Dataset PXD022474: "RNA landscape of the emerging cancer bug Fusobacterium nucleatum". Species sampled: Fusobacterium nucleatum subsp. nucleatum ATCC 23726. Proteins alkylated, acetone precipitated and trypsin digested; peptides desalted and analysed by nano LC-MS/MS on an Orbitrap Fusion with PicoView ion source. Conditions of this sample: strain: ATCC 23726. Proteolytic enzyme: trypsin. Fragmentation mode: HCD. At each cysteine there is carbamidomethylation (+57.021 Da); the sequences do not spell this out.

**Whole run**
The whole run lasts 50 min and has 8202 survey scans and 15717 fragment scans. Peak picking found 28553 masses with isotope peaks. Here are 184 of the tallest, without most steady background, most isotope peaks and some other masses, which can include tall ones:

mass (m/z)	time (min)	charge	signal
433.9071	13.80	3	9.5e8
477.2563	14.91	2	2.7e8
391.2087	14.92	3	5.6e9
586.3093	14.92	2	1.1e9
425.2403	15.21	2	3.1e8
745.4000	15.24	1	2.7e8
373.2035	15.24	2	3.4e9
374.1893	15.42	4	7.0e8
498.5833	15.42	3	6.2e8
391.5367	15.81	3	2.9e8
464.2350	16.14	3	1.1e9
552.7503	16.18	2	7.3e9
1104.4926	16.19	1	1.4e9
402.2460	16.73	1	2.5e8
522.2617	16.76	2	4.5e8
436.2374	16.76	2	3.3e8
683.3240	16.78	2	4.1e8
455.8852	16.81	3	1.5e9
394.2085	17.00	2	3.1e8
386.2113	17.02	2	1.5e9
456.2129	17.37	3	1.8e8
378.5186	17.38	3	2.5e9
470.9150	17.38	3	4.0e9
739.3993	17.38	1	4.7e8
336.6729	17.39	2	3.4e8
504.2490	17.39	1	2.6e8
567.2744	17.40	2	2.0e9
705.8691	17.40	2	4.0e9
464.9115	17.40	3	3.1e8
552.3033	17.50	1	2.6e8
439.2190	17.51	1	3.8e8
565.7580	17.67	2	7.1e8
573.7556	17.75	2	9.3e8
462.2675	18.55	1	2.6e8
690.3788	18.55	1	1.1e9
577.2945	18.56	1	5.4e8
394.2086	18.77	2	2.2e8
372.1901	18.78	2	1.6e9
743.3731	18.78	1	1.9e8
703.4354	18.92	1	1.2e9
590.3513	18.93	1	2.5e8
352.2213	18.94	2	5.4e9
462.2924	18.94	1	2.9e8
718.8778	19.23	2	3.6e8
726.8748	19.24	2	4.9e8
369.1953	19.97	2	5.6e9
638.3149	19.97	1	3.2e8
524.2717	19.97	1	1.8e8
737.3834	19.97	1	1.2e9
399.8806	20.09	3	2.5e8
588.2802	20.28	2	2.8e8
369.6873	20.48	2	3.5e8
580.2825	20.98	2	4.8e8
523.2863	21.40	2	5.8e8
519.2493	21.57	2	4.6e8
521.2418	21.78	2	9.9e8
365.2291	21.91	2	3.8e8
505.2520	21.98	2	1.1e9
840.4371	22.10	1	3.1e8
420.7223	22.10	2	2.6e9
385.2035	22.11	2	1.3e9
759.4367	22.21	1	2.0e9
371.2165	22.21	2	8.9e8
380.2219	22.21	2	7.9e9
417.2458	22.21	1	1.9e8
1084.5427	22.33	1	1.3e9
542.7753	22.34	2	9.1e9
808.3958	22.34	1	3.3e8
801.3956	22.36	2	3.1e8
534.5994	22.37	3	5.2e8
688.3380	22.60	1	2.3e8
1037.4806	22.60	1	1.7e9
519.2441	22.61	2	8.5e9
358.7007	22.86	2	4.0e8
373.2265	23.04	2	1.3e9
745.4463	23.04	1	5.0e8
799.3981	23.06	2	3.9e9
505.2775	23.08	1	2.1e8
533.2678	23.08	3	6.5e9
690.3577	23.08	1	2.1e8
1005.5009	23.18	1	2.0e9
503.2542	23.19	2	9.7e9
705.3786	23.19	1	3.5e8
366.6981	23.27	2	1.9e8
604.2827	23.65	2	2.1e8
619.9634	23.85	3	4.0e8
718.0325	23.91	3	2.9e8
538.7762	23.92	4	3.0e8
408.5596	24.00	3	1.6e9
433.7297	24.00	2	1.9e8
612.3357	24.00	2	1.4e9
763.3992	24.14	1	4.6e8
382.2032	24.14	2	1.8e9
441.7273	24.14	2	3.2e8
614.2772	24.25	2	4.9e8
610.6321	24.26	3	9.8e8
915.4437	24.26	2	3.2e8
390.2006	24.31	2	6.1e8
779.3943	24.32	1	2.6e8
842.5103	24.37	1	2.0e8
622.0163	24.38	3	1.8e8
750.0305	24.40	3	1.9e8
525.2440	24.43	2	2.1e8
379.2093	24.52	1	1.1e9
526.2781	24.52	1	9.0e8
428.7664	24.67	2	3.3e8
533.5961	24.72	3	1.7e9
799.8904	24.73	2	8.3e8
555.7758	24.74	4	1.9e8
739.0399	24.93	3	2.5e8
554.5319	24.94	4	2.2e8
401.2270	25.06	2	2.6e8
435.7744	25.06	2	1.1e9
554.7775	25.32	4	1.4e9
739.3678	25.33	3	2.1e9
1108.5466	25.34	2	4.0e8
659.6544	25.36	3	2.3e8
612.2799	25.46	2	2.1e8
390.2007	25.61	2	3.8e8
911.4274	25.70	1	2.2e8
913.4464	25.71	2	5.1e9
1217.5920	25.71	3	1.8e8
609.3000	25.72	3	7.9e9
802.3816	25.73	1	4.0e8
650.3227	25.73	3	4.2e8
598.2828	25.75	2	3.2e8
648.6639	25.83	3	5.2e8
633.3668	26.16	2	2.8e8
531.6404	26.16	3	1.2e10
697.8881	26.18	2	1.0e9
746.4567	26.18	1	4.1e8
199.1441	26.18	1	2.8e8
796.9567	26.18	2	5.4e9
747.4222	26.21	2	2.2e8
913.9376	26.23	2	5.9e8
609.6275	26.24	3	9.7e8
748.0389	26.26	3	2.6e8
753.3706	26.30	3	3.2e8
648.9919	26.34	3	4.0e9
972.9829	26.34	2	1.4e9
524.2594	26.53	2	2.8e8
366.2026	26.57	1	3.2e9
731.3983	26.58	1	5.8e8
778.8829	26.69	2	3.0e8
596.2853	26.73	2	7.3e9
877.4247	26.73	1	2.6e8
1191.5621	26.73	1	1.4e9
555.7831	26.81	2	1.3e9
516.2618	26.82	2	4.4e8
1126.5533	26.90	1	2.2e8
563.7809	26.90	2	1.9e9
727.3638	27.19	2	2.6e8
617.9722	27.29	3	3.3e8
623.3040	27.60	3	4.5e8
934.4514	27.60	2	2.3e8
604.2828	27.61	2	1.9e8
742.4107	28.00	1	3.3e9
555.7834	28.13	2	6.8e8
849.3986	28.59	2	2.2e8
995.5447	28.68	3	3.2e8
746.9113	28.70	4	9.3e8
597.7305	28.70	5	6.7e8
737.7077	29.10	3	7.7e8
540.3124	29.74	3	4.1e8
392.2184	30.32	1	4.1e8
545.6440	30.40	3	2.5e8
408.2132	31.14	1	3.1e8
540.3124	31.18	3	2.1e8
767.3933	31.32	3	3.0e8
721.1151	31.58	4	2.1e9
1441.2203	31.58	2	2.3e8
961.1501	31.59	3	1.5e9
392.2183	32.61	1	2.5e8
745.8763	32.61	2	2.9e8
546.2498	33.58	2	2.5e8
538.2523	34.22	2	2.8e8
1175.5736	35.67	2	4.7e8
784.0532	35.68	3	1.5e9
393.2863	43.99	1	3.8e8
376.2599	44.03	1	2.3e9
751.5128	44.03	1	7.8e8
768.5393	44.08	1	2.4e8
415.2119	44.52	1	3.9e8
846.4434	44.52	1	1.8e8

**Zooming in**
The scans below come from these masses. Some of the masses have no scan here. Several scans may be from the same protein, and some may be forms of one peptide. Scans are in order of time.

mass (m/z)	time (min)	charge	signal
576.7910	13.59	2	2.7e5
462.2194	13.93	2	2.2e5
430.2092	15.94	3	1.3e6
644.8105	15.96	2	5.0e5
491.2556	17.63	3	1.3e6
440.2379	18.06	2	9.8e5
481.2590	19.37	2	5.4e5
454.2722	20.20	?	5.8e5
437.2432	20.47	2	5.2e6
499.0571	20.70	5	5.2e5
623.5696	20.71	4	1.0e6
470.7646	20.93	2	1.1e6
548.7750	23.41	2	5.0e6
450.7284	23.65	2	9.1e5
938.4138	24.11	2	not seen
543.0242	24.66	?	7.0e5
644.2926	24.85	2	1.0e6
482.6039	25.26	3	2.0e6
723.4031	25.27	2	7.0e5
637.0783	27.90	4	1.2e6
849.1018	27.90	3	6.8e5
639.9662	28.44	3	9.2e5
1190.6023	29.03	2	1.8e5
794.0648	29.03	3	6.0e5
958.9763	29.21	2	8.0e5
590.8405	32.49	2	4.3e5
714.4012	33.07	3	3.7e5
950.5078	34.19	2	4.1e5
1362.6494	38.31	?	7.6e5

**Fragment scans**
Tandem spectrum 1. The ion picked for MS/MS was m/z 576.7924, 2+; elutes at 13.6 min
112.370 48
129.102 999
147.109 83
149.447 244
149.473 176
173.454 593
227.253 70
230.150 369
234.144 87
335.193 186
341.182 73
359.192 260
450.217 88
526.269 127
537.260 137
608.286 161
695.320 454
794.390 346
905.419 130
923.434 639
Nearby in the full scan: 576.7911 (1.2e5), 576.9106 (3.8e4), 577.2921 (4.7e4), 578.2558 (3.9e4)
Matches:
1. TKEVSASDTSK [99%]
From: Autotransporter beta-domain protein (HMPREF0397_1283, D5RDJ8)
Marked peaks:
y2 234.144
y3 335.193
y4 450.217
y5 537.260
y6 608.286
y7 695.320
y8 794.390
y9 923.434
y10^2+ 526.269
b2 230.150
b3 359.192
y1-H2O 129.102
y9-H2O 905.419
b3-H2O 341.182

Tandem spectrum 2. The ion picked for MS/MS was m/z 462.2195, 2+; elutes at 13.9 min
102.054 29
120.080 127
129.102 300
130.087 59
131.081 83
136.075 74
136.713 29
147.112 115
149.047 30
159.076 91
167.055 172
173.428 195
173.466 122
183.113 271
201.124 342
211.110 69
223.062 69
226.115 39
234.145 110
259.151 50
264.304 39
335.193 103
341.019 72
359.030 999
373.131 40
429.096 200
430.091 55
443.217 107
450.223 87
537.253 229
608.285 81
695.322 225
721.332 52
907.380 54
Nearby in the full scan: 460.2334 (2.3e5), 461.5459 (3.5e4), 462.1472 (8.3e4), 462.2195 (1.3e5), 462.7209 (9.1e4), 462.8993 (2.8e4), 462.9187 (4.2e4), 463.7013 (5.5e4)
Against scan 1, this peptide measures about 229.15 Da lighter. Recurring here: scan 1's y2, y3, y4, y5, y6 and y7.
Matches:
1. EVSASDTSK [99%]
From: Autotransporter beta-domain protein (HMPREF0397_1283, D5RDJ8)
Marked peaks:
y1 147.112
y2 234.145
y3 335.193
y4 450.223
y5 537.253
y6 608.285
y7 695.322
y1-H2O 129.102
y1-NH3 130.087
b2-H2O 211.110
a1 102.054
a2 201.124

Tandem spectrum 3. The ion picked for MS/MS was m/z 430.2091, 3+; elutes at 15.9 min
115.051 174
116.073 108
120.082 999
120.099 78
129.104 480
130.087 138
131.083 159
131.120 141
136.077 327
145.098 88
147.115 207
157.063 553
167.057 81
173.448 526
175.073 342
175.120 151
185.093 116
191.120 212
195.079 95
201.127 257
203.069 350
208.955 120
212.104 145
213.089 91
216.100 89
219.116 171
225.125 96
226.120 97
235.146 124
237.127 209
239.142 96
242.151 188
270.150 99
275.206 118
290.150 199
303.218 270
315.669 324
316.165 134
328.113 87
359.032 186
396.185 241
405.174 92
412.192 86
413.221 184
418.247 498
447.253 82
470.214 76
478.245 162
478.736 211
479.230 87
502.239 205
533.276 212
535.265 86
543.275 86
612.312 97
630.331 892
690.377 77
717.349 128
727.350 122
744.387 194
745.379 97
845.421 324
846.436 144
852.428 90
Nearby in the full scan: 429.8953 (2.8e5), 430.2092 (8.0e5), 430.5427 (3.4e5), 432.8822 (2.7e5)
Matches:
1. SDLQTNPDDRK [99%]
From: Autotransporter beta-domain protein (HMPREF0397_1283, D5RDJ8)
Marked peaks:
y1 147.115
y2 303.218
y3 418.247
y4 533.276
y5 630.331
y5^2+ 315.669
y7 845.421
b2 203.069
y1-H2O 129.104
y1-NH3 130.087
y6-NH3 727.350
y8-H2O^2+ 478.245
y8-NH3^2+ 478.736
a2 175.073

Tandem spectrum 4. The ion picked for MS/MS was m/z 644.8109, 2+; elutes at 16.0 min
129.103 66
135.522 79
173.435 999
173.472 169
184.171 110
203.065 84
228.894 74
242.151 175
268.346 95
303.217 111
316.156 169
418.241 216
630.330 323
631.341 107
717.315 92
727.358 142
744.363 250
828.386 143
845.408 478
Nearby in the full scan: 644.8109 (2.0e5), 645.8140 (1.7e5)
Same neutral mass as scan 3, in a different charge state and at about the same time. The peaks in common include that scan's b2, y2, y3, y5 and y7.
Matches:
1. SDLQTNPDDRK [99%]
From: Autotransporter beta-domain protein (HMPREF0397_1283, D5RDJ8)
Marked peaks:
y2 303.217
y3 418.241
y5 630.330
y6 744.363
y7 845.408
b2 203.065
b3 316.156
y1-H2O 129.103
y7-NH3 828.386
int. LQ 242.151

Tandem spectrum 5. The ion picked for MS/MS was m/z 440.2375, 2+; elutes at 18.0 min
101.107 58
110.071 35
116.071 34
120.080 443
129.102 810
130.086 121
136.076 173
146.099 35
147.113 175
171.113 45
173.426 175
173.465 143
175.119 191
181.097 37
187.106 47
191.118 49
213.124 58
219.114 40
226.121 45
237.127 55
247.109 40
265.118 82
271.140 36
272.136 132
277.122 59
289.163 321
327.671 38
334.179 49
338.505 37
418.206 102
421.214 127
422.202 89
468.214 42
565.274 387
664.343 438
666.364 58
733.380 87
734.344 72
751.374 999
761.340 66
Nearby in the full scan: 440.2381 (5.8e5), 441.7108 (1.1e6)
Matches:
1. KSVFENR [99%]
From: Autotransporter beta-domain protein (HMPREF0397_1283, D5RDJ8)
Marked peaks:
y1 175.119
y2 289.163
y3 418.206
y4 565.274
y5 664.343
y6 751.374
y2-NH3 272.136
y6-NH3 734.344
a1 101.107
int. SV 187.106
int. SVF 334.179
imm. F 120.080

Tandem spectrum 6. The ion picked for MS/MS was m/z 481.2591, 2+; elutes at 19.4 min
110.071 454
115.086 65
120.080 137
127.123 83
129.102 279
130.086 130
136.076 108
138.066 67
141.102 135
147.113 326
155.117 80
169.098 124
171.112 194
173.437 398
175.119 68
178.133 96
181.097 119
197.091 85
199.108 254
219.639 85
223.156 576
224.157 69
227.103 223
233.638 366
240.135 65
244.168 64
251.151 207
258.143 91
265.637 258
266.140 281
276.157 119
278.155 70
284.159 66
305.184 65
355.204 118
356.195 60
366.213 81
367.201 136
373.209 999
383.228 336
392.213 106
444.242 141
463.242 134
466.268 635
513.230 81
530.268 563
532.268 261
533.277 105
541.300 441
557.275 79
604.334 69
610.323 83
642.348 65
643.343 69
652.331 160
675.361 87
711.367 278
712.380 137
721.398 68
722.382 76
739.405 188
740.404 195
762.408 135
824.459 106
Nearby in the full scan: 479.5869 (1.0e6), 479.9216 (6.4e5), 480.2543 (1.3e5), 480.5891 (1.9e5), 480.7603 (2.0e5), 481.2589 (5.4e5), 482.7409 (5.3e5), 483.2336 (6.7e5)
Matches:
1. HITFASGTK [99%]
From: Autotransporter beta-domain protein (HMPREF0397_1283, D5RDJ8)
Marked peaks:
y1 147.113
y3 305.184
y4 392.213
y5 463.242
y6 610.323
y7 711.367
y8 824.459
b2 251.151
y1-H2O 129.102
y1-NH3 130.086
a2 223.156
imm. H 110.071
imm. F 120.080
a2 iso1 224.157

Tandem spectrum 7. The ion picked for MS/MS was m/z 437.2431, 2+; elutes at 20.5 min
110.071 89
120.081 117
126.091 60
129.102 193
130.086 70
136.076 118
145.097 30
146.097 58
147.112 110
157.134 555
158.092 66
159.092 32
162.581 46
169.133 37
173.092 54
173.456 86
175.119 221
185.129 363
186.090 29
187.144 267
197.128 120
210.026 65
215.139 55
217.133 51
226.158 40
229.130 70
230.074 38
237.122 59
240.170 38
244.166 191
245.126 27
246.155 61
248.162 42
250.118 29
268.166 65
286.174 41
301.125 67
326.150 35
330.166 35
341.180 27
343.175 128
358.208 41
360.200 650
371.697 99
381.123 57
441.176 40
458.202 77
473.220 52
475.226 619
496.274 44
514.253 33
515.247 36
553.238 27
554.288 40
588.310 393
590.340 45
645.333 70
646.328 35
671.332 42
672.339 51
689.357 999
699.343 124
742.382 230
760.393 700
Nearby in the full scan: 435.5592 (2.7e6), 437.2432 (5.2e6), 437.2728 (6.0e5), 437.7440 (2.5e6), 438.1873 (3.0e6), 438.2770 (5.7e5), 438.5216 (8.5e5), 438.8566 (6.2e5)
Matches:
1. IATLDNAR [99%]
From: Autotransporter beta-domain protein (HMPREF0397_1283, D5RDJ8)
Marked peaks:
y1 175.119
y2 246.155
y3 360.200
y4 475.226
y5 588.310
y6 689.357
y7 760.393
b2 185.129
b3 286.174
y1-NH3 158.092
y2-NH3 229.130
y3-NH3 343.175
y4-NH3 458.202
y7-H2O 742.382
y7-H2O^2+ 371.697
b3-H2O 268.166
b5-H2O 496.274
a2 157.134
int. AT-CO 145.097
int. AT 173.092
int. TL-CO 187.144
int. TL-H2O 197.128
int. TL 215.139
int. TLD 330.166

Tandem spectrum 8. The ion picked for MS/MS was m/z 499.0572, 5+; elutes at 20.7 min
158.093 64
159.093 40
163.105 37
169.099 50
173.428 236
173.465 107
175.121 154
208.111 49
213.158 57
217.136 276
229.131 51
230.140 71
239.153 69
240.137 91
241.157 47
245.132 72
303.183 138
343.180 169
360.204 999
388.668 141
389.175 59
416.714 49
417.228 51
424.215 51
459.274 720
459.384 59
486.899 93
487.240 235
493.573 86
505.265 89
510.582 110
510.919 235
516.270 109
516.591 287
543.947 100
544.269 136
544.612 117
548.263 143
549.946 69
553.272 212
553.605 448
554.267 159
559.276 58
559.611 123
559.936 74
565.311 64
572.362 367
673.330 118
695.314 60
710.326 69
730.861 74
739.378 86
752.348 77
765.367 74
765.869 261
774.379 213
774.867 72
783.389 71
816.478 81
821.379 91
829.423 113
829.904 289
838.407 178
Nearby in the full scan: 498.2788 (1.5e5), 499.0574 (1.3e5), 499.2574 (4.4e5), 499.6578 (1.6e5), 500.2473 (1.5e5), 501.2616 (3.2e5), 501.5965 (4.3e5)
Matches:
1. QKENETNAGRPHNAQPFLVGGAR [90%]
From: Autotransporter beta-domain protein (HMPREF0397_1283, D5RDJ8)
Marked peaks:
y1 175.121
y3 303.183
y4 360.204
y5 459.274
y5^2+ 230.140
y6 572.362
y8 816.478
y11^2+ 565.311
b14^2+ 774.379
b14^3+ 516.591
b15^2+ 838.407
b15^3+ 559.276
y1-NH3 158.093
y2-NH3 229.131
y4-NH3 343.180
b2-H2O 239.153
b2-NH3 240.137
b12-NH3^2+ 673.330
b14-H2O^2+ 765.367
b14-NH3^2+ 765.869
b15-NH3^2+ 829.904
int. PF-CO 217.136
int. PF 245.132
int. PHNAQ 548.263

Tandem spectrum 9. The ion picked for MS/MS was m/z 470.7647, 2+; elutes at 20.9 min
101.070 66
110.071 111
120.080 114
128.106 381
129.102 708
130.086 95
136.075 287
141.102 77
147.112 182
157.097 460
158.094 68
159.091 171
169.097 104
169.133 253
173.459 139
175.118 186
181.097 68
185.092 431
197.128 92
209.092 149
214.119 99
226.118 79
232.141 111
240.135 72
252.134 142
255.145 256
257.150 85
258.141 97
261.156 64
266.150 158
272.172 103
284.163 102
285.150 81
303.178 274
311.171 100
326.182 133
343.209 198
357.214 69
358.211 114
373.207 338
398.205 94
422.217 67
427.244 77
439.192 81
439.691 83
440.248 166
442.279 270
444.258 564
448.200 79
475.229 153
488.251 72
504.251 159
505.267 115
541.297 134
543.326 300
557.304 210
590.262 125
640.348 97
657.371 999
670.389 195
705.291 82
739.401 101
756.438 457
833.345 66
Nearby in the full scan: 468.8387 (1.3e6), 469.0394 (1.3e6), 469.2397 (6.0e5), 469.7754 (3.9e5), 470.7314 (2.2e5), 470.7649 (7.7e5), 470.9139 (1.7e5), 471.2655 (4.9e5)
Matches:
1. SPVNVTAPR [99%]
From: Autotransporter beta-domain protein (HMPREF0397_1283, D5RDJ8)
Marked peaks:
y1 175.118
y2 272.172
y3 343.209
y4 444.258
y5 543.326
y6 657.371
y7 756.438
b2 185.092
b3 284.163
b4 398.205
y1-NH3 158.094
y2-NH3 255.145
y3-NH3 326.182
y4-NH3^2+ 214.119
y6-NH3 640.348
b3-H2O 266.150
a2 157.097
int. AP-CO 141.102
int. AP 169.097
int. PV-CO 169.133
int. PV 197.128
int. PVN 311.171

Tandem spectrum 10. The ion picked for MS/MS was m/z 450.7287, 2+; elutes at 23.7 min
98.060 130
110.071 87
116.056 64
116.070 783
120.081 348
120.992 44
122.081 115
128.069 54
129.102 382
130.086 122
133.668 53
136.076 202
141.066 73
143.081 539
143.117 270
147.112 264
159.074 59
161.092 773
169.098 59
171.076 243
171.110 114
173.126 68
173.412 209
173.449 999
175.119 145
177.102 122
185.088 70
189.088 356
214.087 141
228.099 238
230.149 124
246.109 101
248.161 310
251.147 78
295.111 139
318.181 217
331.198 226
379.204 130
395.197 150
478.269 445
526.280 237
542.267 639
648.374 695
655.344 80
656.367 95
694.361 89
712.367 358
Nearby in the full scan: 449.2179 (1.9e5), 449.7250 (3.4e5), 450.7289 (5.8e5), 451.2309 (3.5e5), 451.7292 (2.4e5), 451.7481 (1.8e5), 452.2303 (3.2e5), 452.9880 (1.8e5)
Matches:
1. STGIFM[Oxidation]TK [99%]
From: Autotransporter beta-domain protein (HMPREF0397_1283, D5RDJ8)
Marked peaks:
y1 147.112
y2 248.161
y3 395.197
y4 542.267
y5 655.344
y6 712.367
b2 189.088
b3 246.109
y1-H2O 129.102
y1-NH3 130.086
y2-H2O 230.149
y3-CH4SO 331.198
y4-CH4SO 478.269
y6-CH4SO 648.374
y6-H2O 694.361
b2-H2O 171.076
b3-H2O 228.099
a2 161.092
int. GIF 318.181
imm. F 120.081

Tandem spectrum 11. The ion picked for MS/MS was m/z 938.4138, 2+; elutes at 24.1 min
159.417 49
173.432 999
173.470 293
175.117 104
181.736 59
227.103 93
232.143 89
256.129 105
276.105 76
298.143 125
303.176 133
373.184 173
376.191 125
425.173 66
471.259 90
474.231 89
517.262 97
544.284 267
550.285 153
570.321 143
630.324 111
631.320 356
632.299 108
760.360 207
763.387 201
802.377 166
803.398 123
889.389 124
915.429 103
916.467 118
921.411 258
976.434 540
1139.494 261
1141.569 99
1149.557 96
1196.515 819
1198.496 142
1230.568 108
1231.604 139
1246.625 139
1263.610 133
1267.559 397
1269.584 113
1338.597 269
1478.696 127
Matches:
1. YGIGM[Oxidation]AAGYSEESPAGSGR [99%]
From: Autotransporter beta-domain protein (HMPREF0397_1283, D5RDJ8)
Marked peaks:
y1 175.117
y2 232.143
y4 376.191
y6 544.284
y7 631.320
y8 760.360
y9 889.389
y10 976.434
y11 1139.494
y12 1196.515
y13 1267.559
y14 1338.597
b4-H2O 373.184
b5-CH4SO 474.231
int. SPA 256.129

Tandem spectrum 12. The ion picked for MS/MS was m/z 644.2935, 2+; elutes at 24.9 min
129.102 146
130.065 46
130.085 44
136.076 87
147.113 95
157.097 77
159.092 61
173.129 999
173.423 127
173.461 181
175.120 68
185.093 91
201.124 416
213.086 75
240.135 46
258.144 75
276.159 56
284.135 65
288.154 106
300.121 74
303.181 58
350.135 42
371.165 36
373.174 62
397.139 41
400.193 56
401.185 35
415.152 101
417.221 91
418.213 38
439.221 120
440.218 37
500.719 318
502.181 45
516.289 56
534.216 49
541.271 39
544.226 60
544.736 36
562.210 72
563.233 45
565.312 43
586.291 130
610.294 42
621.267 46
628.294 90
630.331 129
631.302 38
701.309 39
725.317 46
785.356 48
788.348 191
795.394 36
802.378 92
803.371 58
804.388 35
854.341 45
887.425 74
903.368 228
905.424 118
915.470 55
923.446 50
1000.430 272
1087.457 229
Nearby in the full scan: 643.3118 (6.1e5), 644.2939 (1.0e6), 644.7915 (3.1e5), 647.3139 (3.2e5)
Matches:
1. SISPDSDFYEK [99%]
From: Autotransporter beta-domain protein (HMPREF0397_1283, D5RDJ8)
Marked peaks:
y1 147.113
y2 276.159
y3 439.221
y4 586.291
y5 701.309
y6 788.348
y7 903.368
y8 1000.430
y8^2+ 500.719
y9 1087.457
y9^2+ 544.226
b2 201.124
b3 288.154
y1-H2O 129.102
y1-NH3 130.085
y2-H2O 258.144
a2 173.129
int. SP-CO 157.097
int. SP 185.093
int. PD 213.086
int. SPD 300.121
int. SDF 350.135
imm. Y 136.076

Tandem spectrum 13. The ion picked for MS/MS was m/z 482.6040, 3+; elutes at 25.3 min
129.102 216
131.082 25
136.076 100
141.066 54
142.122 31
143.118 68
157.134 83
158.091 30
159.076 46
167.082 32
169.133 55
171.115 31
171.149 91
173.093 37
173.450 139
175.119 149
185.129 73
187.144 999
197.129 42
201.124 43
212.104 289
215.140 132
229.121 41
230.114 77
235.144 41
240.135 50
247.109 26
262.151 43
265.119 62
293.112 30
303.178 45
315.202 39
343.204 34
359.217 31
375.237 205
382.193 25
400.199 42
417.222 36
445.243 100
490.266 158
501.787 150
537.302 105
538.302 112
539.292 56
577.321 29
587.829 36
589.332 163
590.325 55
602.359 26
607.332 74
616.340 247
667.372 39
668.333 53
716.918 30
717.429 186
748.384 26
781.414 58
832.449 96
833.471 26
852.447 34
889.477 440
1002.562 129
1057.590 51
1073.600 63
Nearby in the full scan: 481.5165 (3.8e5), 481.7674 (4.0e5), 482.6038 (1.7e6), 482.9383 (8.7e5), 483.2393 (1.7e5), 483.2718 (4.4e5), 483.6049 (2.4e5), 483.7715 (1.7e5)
Matches:
1. TLGTALGDKVDISR [99%]
From: Autotransporter beta-domain protein (HMPREF0397_1283, D5RDJ8)
Marked peaks:
y1 175.119
y2 262.151
y3 375.237
y4 490.266
y5 589.332
y6 717.429
y6^2+ 359.217
y7 832.449
y8 889.477
y8^2+ 445.243
y9 1002.562
y9^2+ 501.787
y10 1073.600
y10^2+ 537.302
y11^2+ 587.829
y12^2+ 616.340
b2 215.140
y1-NH3 158.091
y12-H2O^2+ 607.332
b2-H2O 197.129
a2 187.144
int. GT-CO 131.082
int. GT-H2O 141.066
int. LG-CO 143.118
int. AL-CO 157.134
int. GT 159.076
int. LG 171.115
int. TA 173.093
int. AL 185.129
int. IS 201.124
int. GTA-H2O 212.104
int. DI 229.121
int. GTA 230.114

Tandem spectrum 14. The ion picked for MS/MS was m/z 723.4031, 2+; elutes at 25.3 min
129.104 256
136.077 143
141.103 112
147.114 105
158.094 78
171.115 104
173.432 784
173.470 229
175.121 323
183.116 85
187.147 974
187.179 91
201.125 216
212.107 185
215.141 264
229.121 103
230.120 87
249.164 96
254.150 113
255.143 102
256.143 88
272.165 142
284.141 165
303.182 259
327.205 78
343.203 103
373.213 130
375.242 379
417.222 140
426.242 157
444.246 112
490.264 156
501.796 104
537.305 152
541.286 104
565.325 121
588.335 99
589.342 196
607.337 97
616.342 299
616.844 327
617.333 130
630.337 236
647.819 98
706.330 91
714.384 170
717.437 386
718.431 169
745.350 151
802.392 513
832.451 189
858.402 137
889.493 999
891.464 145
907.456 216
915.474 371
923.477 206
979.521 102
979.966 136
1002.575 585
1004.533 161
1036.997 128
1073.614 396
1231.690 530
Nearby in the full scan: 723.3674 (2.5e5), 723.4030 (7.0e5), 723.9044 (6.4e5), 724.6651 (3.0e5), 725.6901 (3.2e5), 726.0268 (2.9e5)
Same neutral mass as scan 13, in a different charge state and at about the same time. The peaks in common include scan 13's y6, y7, y8, y9, y9^2+, y10, y10^2+ and y12^2+.
Matches:
1. TLGTALGDKVDISR [99%]
From: Autotransporter beta-domain protein (HMPREF0397_1283, D5RDJ8)
Marked peaks:
y1 175.121
y3 375.242
y4 490.264
y5 589.342
y6 717.437
y7 832.451
y8 889.493
y9 1002.575
y9^2+ 501.796
y10 1073.614
y10^2+ 537.305
y12 1231.690
y12^2+ 616.342
b2 215.141
b3 272.165
b4 373.213
b5 444.246
y1-NH3 158.094
y12-H2O^2+ 607.337
b3-H2O 254.150
b5-H2O 426.242
a2 187.147
int. DKV 343.203
y12^2+ iso1 616.844

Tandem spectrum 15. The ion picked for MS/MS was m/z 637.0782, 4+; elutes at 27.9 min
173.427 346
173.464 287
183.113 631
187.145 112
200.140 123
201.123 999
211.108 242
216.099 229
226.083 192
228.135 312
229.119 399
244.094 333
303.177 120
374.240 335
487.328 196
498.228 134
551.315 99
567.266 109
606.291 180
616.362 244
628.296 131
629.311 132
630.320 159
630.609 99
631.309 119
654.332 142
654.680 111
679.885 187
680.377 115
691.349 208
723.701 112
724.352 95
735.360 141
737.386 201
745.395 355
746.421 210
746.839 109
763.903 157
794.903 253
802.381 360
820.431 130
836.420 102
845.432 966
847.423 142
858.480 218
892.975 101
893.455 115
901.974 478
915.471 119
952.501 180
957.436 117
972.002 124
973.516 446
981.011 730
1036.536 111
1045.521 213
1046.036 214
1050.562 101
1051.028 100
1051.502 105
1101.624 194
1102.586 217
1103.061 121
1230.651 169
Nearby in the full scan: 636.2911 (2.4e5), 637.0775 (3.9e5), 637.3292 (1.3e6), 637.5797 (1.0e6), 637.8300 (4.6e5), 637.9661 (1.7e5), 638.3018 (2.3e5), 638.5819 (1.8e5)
Matches:
1. EVINEGTLTDDKEKDLEEIGGLK [99%]
From: Autotransporter beta-domain protein (HMPREF0397_1283, D5RDJ8)
Marked peaks:
y4 374.240
y5 487.328
y6 616.362
y7 745.395
y8 858.480
y9 973.516
y10 1101.624
y10^2+ 551.315
y11 1230.651
y12^2+ 679.885
y13^2+ 737.386
y14^2+ 794.903
y15^2+ 845.432
y16^2+ 901.974
y17^2+ 952.501
y18^2+ 981.011
y18^3+ 654.332
y19^2+ 1045.521
y20^3+ 735.360
b2 229.119
y15-H2O^2+ 836.420
y16-H2O^2+ 892.975
y16-NH3^2+ 893.455
y18-H2O^2+ 972.002
y19-H2O^2+ 1036.536
b2-H2O 211.108
b5-H2O 567.266
a2 201.123
int. IN-CO 200.140
int. NE-CO 216.099
int. NE-H2O 226.083
int. IN 228.135
int. NE 244.094

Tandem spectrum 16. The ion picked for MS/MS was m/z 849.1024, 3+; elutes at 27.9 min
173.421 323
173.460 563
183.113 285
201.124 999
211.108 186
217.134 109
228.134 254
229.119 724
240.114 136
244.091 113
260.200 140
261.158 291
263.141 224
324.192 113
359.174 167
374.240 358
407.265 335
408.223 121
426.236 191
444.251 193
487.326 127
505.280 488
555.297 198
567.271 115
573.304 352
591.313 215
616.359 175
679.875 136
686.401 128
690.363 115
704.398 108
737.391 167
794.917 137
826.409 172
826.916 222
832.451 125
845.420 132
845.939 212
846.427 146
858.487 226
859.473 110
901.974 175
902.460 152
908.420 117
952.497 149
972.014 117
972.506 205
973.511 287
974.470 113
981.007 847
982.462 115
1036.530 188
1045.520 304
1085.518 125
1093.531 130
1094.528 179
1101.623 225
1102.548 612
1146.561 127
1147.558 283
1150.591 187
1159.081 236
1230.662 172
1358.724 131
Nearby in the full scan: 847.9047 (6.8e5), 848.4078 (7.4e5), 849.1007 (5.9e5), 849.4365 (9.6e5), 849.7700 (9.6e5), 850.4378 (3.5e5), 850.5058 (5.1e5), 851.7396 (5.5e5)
The same neutral mass as scan 15, at another charge and at about the same time. Recurring here: scan 15's y12^2+, y13^2+, y14^2+, y15^2+, y16^2+, y17^2+, y18^2+ and y19^2+.
Matches:
1. EVINEGTLTDDKEKDLEEIGGLK [99%]
From: Autotransporter beta-domain protein (HMPREF0397_1283, D5RDJ8)
Marked peaks:
y2 260.200
y4 374.240
y5 487.326
y6 616.359
y8 858.487
y9 973.511
y10 1101.623
y11 1230.662
y12^2+ 679.875
y13^2+ 737.391
y14^2+ 794.917
y15^2+ 845.420
y16^2+ 901.974
y17^2+ 952.497
y18^2+ 981.007
y19^2+ 1045.520
y20^2+ 1102.548
y21^2+ 1159.081
b2 229.119
y18-H2O^2+ 972.014
y18-NH3^2+ 972.506
y19-H2O^2+ 1036.530
y20-H2O^2+ 1093.531
y21-NH3^2+ 1150.591
b2-H2O 211.108
b3-H2O 324.192
b5-H2O 567.271
a2 201.124
int. IN 228.134
int. NE 244.091

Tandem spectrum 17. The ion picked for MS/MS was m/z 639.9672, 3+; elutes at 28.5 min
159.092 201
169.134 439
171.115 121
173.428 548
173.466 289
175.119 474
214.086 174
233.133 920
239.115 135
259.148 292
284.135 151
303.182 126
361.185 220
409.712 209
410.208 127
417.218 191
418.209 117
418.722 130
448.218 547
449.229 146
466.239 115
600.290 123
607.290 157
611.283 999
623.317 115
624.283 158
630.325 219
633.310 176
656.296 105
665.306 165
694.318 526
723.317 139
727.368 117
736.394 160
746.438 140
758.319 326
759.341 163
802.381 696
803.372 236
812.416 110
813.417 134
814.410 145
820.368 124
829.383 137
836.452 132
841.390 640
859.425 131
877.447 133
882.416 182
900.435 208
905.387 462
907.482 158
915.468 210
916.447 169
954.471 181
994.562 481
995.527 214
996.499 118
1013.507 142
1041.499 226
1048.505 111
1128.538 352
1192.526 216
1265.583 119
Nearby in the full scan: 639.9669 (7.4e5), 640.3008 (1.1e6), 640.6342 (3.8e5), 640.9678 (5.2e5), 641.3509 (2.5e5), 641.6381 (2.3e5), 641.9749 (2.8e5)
Matches:
1. M[Oxidation]INLTHSSIFM[Oxidation]YSADR [99%]
From: Autotransporter beta-domain protein (HMPREF0397_1283, D5RDJ8)
Marked peaks:
y1 175.119
y3 361.185
y4 448.218
y5 611.283
y6 758.319
y7 905.387
y10 1192.526
y11^2+ 665.306
y14^2+ 829.383
b8 900.435
b9 1013.507
y6-CH4SO 694.318
y7-CH4SO 841.390
y8-CH4SO 954.471
y9-CH4SO 1041.499
y10-CH4SO 1128.538
y11-H2O^2+ 656.296
y14-H2O^2+ 820.368
b8-H2O 882.416
b9-NH3 996.499
a2 233.133

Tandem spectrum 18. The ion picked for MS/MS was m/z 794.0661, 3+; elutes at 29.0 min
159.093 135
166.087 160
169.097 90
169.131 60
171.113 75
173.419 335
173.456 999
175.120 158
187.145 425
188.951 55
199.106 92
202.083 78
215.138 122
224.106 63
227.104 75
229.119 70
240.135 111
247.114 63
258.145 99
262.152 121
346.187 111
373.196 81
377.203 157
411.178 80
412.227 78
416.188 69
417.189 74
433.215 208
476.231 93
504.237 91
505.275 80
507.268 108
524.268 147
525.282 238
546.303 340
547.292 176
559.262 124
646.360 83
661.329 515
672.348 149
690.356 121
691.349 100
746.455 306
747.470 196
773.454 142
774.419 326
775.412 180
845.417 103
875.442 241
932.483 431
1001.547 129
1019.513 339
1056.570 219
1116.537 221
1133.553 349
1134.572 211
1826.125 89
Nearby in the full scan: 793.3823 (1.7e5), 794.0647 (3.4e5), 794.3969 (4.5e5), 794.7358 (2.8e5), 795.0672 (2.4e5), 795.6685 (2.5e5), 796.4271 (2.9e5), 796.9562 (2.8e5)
Matches:
1. TIGM[Oxidation]SALQGTTGLNSGTIDLSGNR [99%]
From: Autotransporter beta-domain protein (HMPREF0397_1283, D5RDJ8)
Marked peaks:
y1 175.120
y3 346.187
y4 433.215
y5 546.303
y6 661.329
y7 774.419
y9 932.483
y10 1019.513
y11 1133.553
b2 215.138
b7 690.356
b9 875.442
b12 1134.572
y4-NH3 416.188
b6-H2O 559.262
b7-H2O 672.348
b12-H2O 1116.537
a2 187.145
int. IG 171.113
int. NS 202.083
int. ID 229.119
int. LSG-H2O 240.135
int. LSG 258.145

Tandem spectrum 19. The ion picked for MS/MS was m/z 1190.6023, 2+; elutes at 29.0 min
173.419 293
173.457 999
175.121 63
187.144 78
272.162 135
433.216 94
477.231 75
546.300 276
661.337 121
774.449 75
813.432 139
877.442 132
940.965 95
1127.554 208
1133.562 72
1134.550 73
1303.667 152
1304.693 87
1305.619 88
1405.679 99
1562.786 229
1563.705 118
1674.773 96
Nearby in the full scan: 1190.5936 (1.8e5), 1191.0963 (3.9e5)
The same neutral mass as scan 18, in a different charge state and at about the same time. Recurring here: scan 18's b12, y1, y4, y5, y6 and y11.
Matches:
1. TIGM[Oxidation]SALQGTTGLNSGTIDLSGNR [90%]
From: Autotransporter beta-domain protein (HMPREF0397_1283, D5RDJ8)
Marked peaks:
y1 175.121
y4 433.216
y5 546.300
y6 661.337
y11 1133.562
y13 1303.667
y16 1562.786
b3 272.162
b12 1134.550
a2 187.144

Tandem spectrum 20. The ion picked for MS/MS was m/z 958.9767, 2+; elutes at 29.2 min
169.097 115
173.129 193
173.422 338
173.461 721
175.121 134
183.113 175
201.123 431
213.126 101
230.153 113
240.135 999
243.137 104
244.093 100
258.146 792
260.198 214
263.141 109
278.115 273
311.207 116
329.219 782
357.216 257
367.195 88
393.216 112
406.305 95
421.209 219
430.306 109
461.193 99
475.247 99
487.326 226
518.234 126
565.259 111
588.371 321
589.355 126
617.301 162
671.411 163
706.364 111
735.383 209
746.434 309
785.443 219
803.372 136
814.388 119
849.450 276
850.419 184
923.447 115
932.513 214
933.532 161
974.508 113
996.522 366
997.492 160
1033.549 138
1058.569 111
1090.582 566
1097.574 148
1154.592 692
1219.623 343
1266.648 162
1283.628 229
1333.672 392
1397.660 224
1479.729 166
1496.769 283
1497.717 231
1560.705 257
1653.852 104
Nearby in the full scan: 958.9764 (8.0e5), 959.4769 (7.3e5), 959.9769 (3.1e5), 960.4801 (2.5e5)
Matches:
1. VTGVYNEGTFNM[Oxidation]TGGLLK [99%]
From: Autotransporter beta-domain protein (HMPREF0397_1283, D5RDJ8)
Marked peaks:
y2 260.198
y4 430.306
y5 487.326
y6 588.371
y8 849.450
y9 996.522
y10 1097.574
y11 1154.592
y12 1283.628
y13 1397.660
y14 1560.705
b2 201.123
b3 258.146
b4 357.216
y7-CH4SO 671.411
y13-CH4SO 1333.672
y16-NH3^2+ 850.419
b2-H2O 183.113
b3-H2O 240.135
b6-NH3 617.301
b8-NH3 803.372
a2 173.129
a3 230.153
a4 329.219
int. NE 244.093
int. VY 263.141
int. YN 278.115
int. TGVY 421.209

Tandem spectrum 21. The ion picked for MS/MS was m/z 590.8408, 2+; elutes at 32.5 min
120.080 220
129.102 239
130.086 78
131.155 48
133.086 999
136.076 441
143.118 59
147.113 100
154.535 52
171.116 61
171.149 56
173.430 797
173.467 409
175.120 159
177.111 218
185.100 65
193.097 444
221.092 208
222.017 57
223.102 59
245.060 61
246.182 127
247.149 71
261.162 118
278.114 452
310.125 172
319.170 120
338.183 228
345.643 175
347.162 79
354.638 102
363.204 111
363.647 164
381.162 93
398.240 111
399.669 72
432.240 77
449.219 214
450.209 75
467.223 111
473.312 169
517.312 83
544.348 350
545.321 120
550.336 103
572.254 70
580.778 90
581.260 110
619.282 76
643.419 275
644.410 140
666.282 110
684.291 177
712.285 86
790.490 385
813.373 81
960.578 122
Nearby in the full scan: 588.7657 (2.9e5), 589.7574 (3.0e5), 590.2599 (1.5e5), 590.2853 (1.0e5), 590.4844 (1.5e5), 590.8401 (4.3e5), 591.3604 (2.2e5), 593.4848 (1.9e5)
Matches:
1. GYGLFVAGGIVK [99%]
From: Autotransporter beta-domain protein (HMPREF0397_1283, D5RDJ8)
Marked peaks:
y1 147.113
y2 246.182
y5 473.312
y6 544.348
y7 643.419
y8 790.490
y10 960.578
b2 221.092
b3 278.114
y1-H2O 129.102
y1-NH3 130.086
a2 193.097
imm. F 120.080
imm. Y 136.076

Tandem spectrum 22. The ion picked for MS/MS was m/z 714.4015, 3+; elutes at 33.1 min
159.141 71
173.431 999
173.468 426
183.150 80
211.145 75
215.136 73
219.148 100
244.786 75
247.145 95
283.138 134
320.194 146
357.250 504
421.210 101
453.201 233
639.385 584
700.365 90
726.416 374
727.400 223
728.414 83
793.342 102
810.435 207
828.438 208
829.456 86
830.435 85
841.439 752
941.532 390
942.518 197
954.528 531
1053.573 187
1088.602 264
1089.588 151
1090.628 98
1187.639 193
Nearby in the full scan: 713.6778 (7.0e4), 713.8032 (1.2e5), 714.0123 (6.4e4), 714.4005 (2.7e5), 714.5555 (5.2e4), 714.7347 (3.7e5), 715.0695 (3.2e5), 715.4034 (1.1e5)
Matches:
1. LKLEDGATLFVLDSPGGAPIK [99%]
From: Autotransporter beta-domain protein (HMPREF0397_1283, D5RDJ8)
Marked peaks:
y3 357.250
y7 639.385
y7^2+ 320.194
y8 726.416
y9 841.439
y10 954.528
b7 727.400
b8 828.438
b9 941.532
b10 1088.602
b8-H2O 810.435
int. PI-CO 183.150
int. PI 211.145
int. FV-CO 219.148
int. FV 247.145
int. PGGA 283.138

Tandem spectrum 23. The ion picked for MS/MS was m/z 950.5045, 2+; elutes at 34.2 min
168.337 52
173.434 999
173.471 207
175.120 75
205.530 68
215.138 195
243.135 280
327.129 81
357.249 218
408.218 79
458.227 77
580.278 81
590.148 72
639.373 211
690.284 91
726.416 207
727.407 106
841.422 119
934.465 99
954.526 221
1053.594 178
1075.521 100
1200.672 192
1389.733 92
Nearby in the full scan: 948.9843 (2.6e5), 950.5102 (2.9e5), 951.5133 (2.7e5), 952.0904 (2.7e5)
Relative to scan 22, this peptide measures about 241.19 Da lighter. Shared peaks include that scan's y3, y8 and y10.
Matches:
1. LEDGATLFVLDSPGGAPIK [90%]
From: Autotransporter beta-domain protein (HMPREF0397_1283, D5RDJ8)
Marked peaks:
y3 357.249
y8 726.416
y10 954.526
y11 1053.594
y12 1200.672
b2 243.135
a2 215.138

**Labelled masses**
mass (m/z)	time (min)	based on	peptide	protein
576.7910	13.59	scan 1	TKEVSASDTSK	Autotransporter beta-domain protein (D5RDJ8)
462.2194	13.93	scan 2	EVSASDTSK	Autotransporter beta-domain protein (D5RDJ8)
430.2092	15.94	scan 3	SDLQTNPDDRK	Autotransporter beta-domain protein (D5RDJ8)
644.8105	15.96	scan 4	SDLQTNPDDRK	Autotransporter beta-domain protein (D5RDJ8)
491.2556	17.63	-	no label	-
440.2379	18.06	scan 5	KSVFENR	Autotransporter beta-domain protein (D5RDJ8)
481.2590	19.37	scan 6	HITFASGTK	Autotransporter beta-domain protein (D5RDJ8)
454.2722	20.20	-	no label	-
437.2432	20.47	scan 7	IATLDNAR	Autotransporter beta-domain protein (D5RDJ8)
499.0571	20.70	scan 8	QKENETNAGRPHNAQPFLVGGAR	Autotransporter beta-domain protein (D5RDJ8)
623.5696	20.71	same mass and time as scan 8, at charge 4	QKENETNAGRPHNAQPFLVGGAR	Autotransporter beta-domain protein (D5RDJ8)
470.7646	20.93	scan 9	SPVNVTAPR	Autotransporter beta-domain protein (D5RDJ8)
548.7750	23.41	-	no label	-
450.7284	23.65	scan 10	STGIFM[Oxidation]TK	Autotransporter beta-domain protein (D5RDJ8)
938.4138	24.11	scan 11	YGIGM[Oxidation]AAGYSEESPAGSGR	Autotransporter beta-domain protein (D5RDJ8)
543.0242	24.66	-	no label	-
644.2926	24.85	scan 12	SISPDSDFYEK	Autotransporter beta-domain protein (D5RDJ8)
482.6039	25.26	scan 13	TLGTALGDKVDISR	Autotransporter beta-domain protein (D5RDJ8)
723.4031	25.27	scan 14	TLGTALGDKVDISR	Autotransporter beta-domain protein (D5RDJ8)
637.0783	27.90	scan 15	EVINEGTLTDDKEKDLEEIGGLK	Autotransporter beta-domain protein (D5RDJ8)
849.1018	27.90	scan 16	EVINEGTLTDDKEKDLEEIGGLK	Autotransporter beta-domain protein (D5RDJ8)
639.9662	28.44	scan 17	M[Oxidation]INLTHSSIFM[Oxidation]YSADR	Autotransporter beta-domain protein (D5RDJ8)
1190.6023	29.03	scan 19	TIGM[Oxidation]SALQGTTGLNSGTIDLSGNR	Autotransporter beta-domain protein (D5RDJ8)
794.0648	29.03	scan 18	TIGM[Oxidation]SALQGTTGLNSGTIDLSGNR	Autotransporter beta-domain protein (D5RDJ8)
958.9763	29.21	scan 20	VTGVYNEGTFNM[Oxidation]TGGLLK	Autotransporter beta-domain protein (D5RDJ8)
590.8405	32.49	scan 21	GYGLFVAGGIVK	Autotransporter beta-domain protein (D5RDJ8)
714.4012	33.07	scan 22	LKLEDGATLFVLDSPGGAPIK	Autotransporter beta-domain protein (D5RDJ8)
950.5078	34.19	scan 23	LEDGATLFVLDSPGGAPIK	Autotransporter beta-domain protein (D5RDJ8)
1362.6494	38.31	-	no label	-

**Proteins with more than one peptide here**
- Scans 1, 2, 3, 4, 5, 6, 7, 8, 9, 10, 11, 12, 13, 14, 15, 16, 17, 18, 19, 20, 21, 22 and 23: 19 peptides of Autotransporter beta-domain protein (HMPREF0397_1283, D5RDJ8). These scans cover residues 138-148, 205-213, 363-393, 427-449, 591-597, 735-743, 774-815, 935-955, 961-974, 1175-1182, 1598-1613, 1681-1710, 1811-1822 and 1836-1846 of its 2368 residues.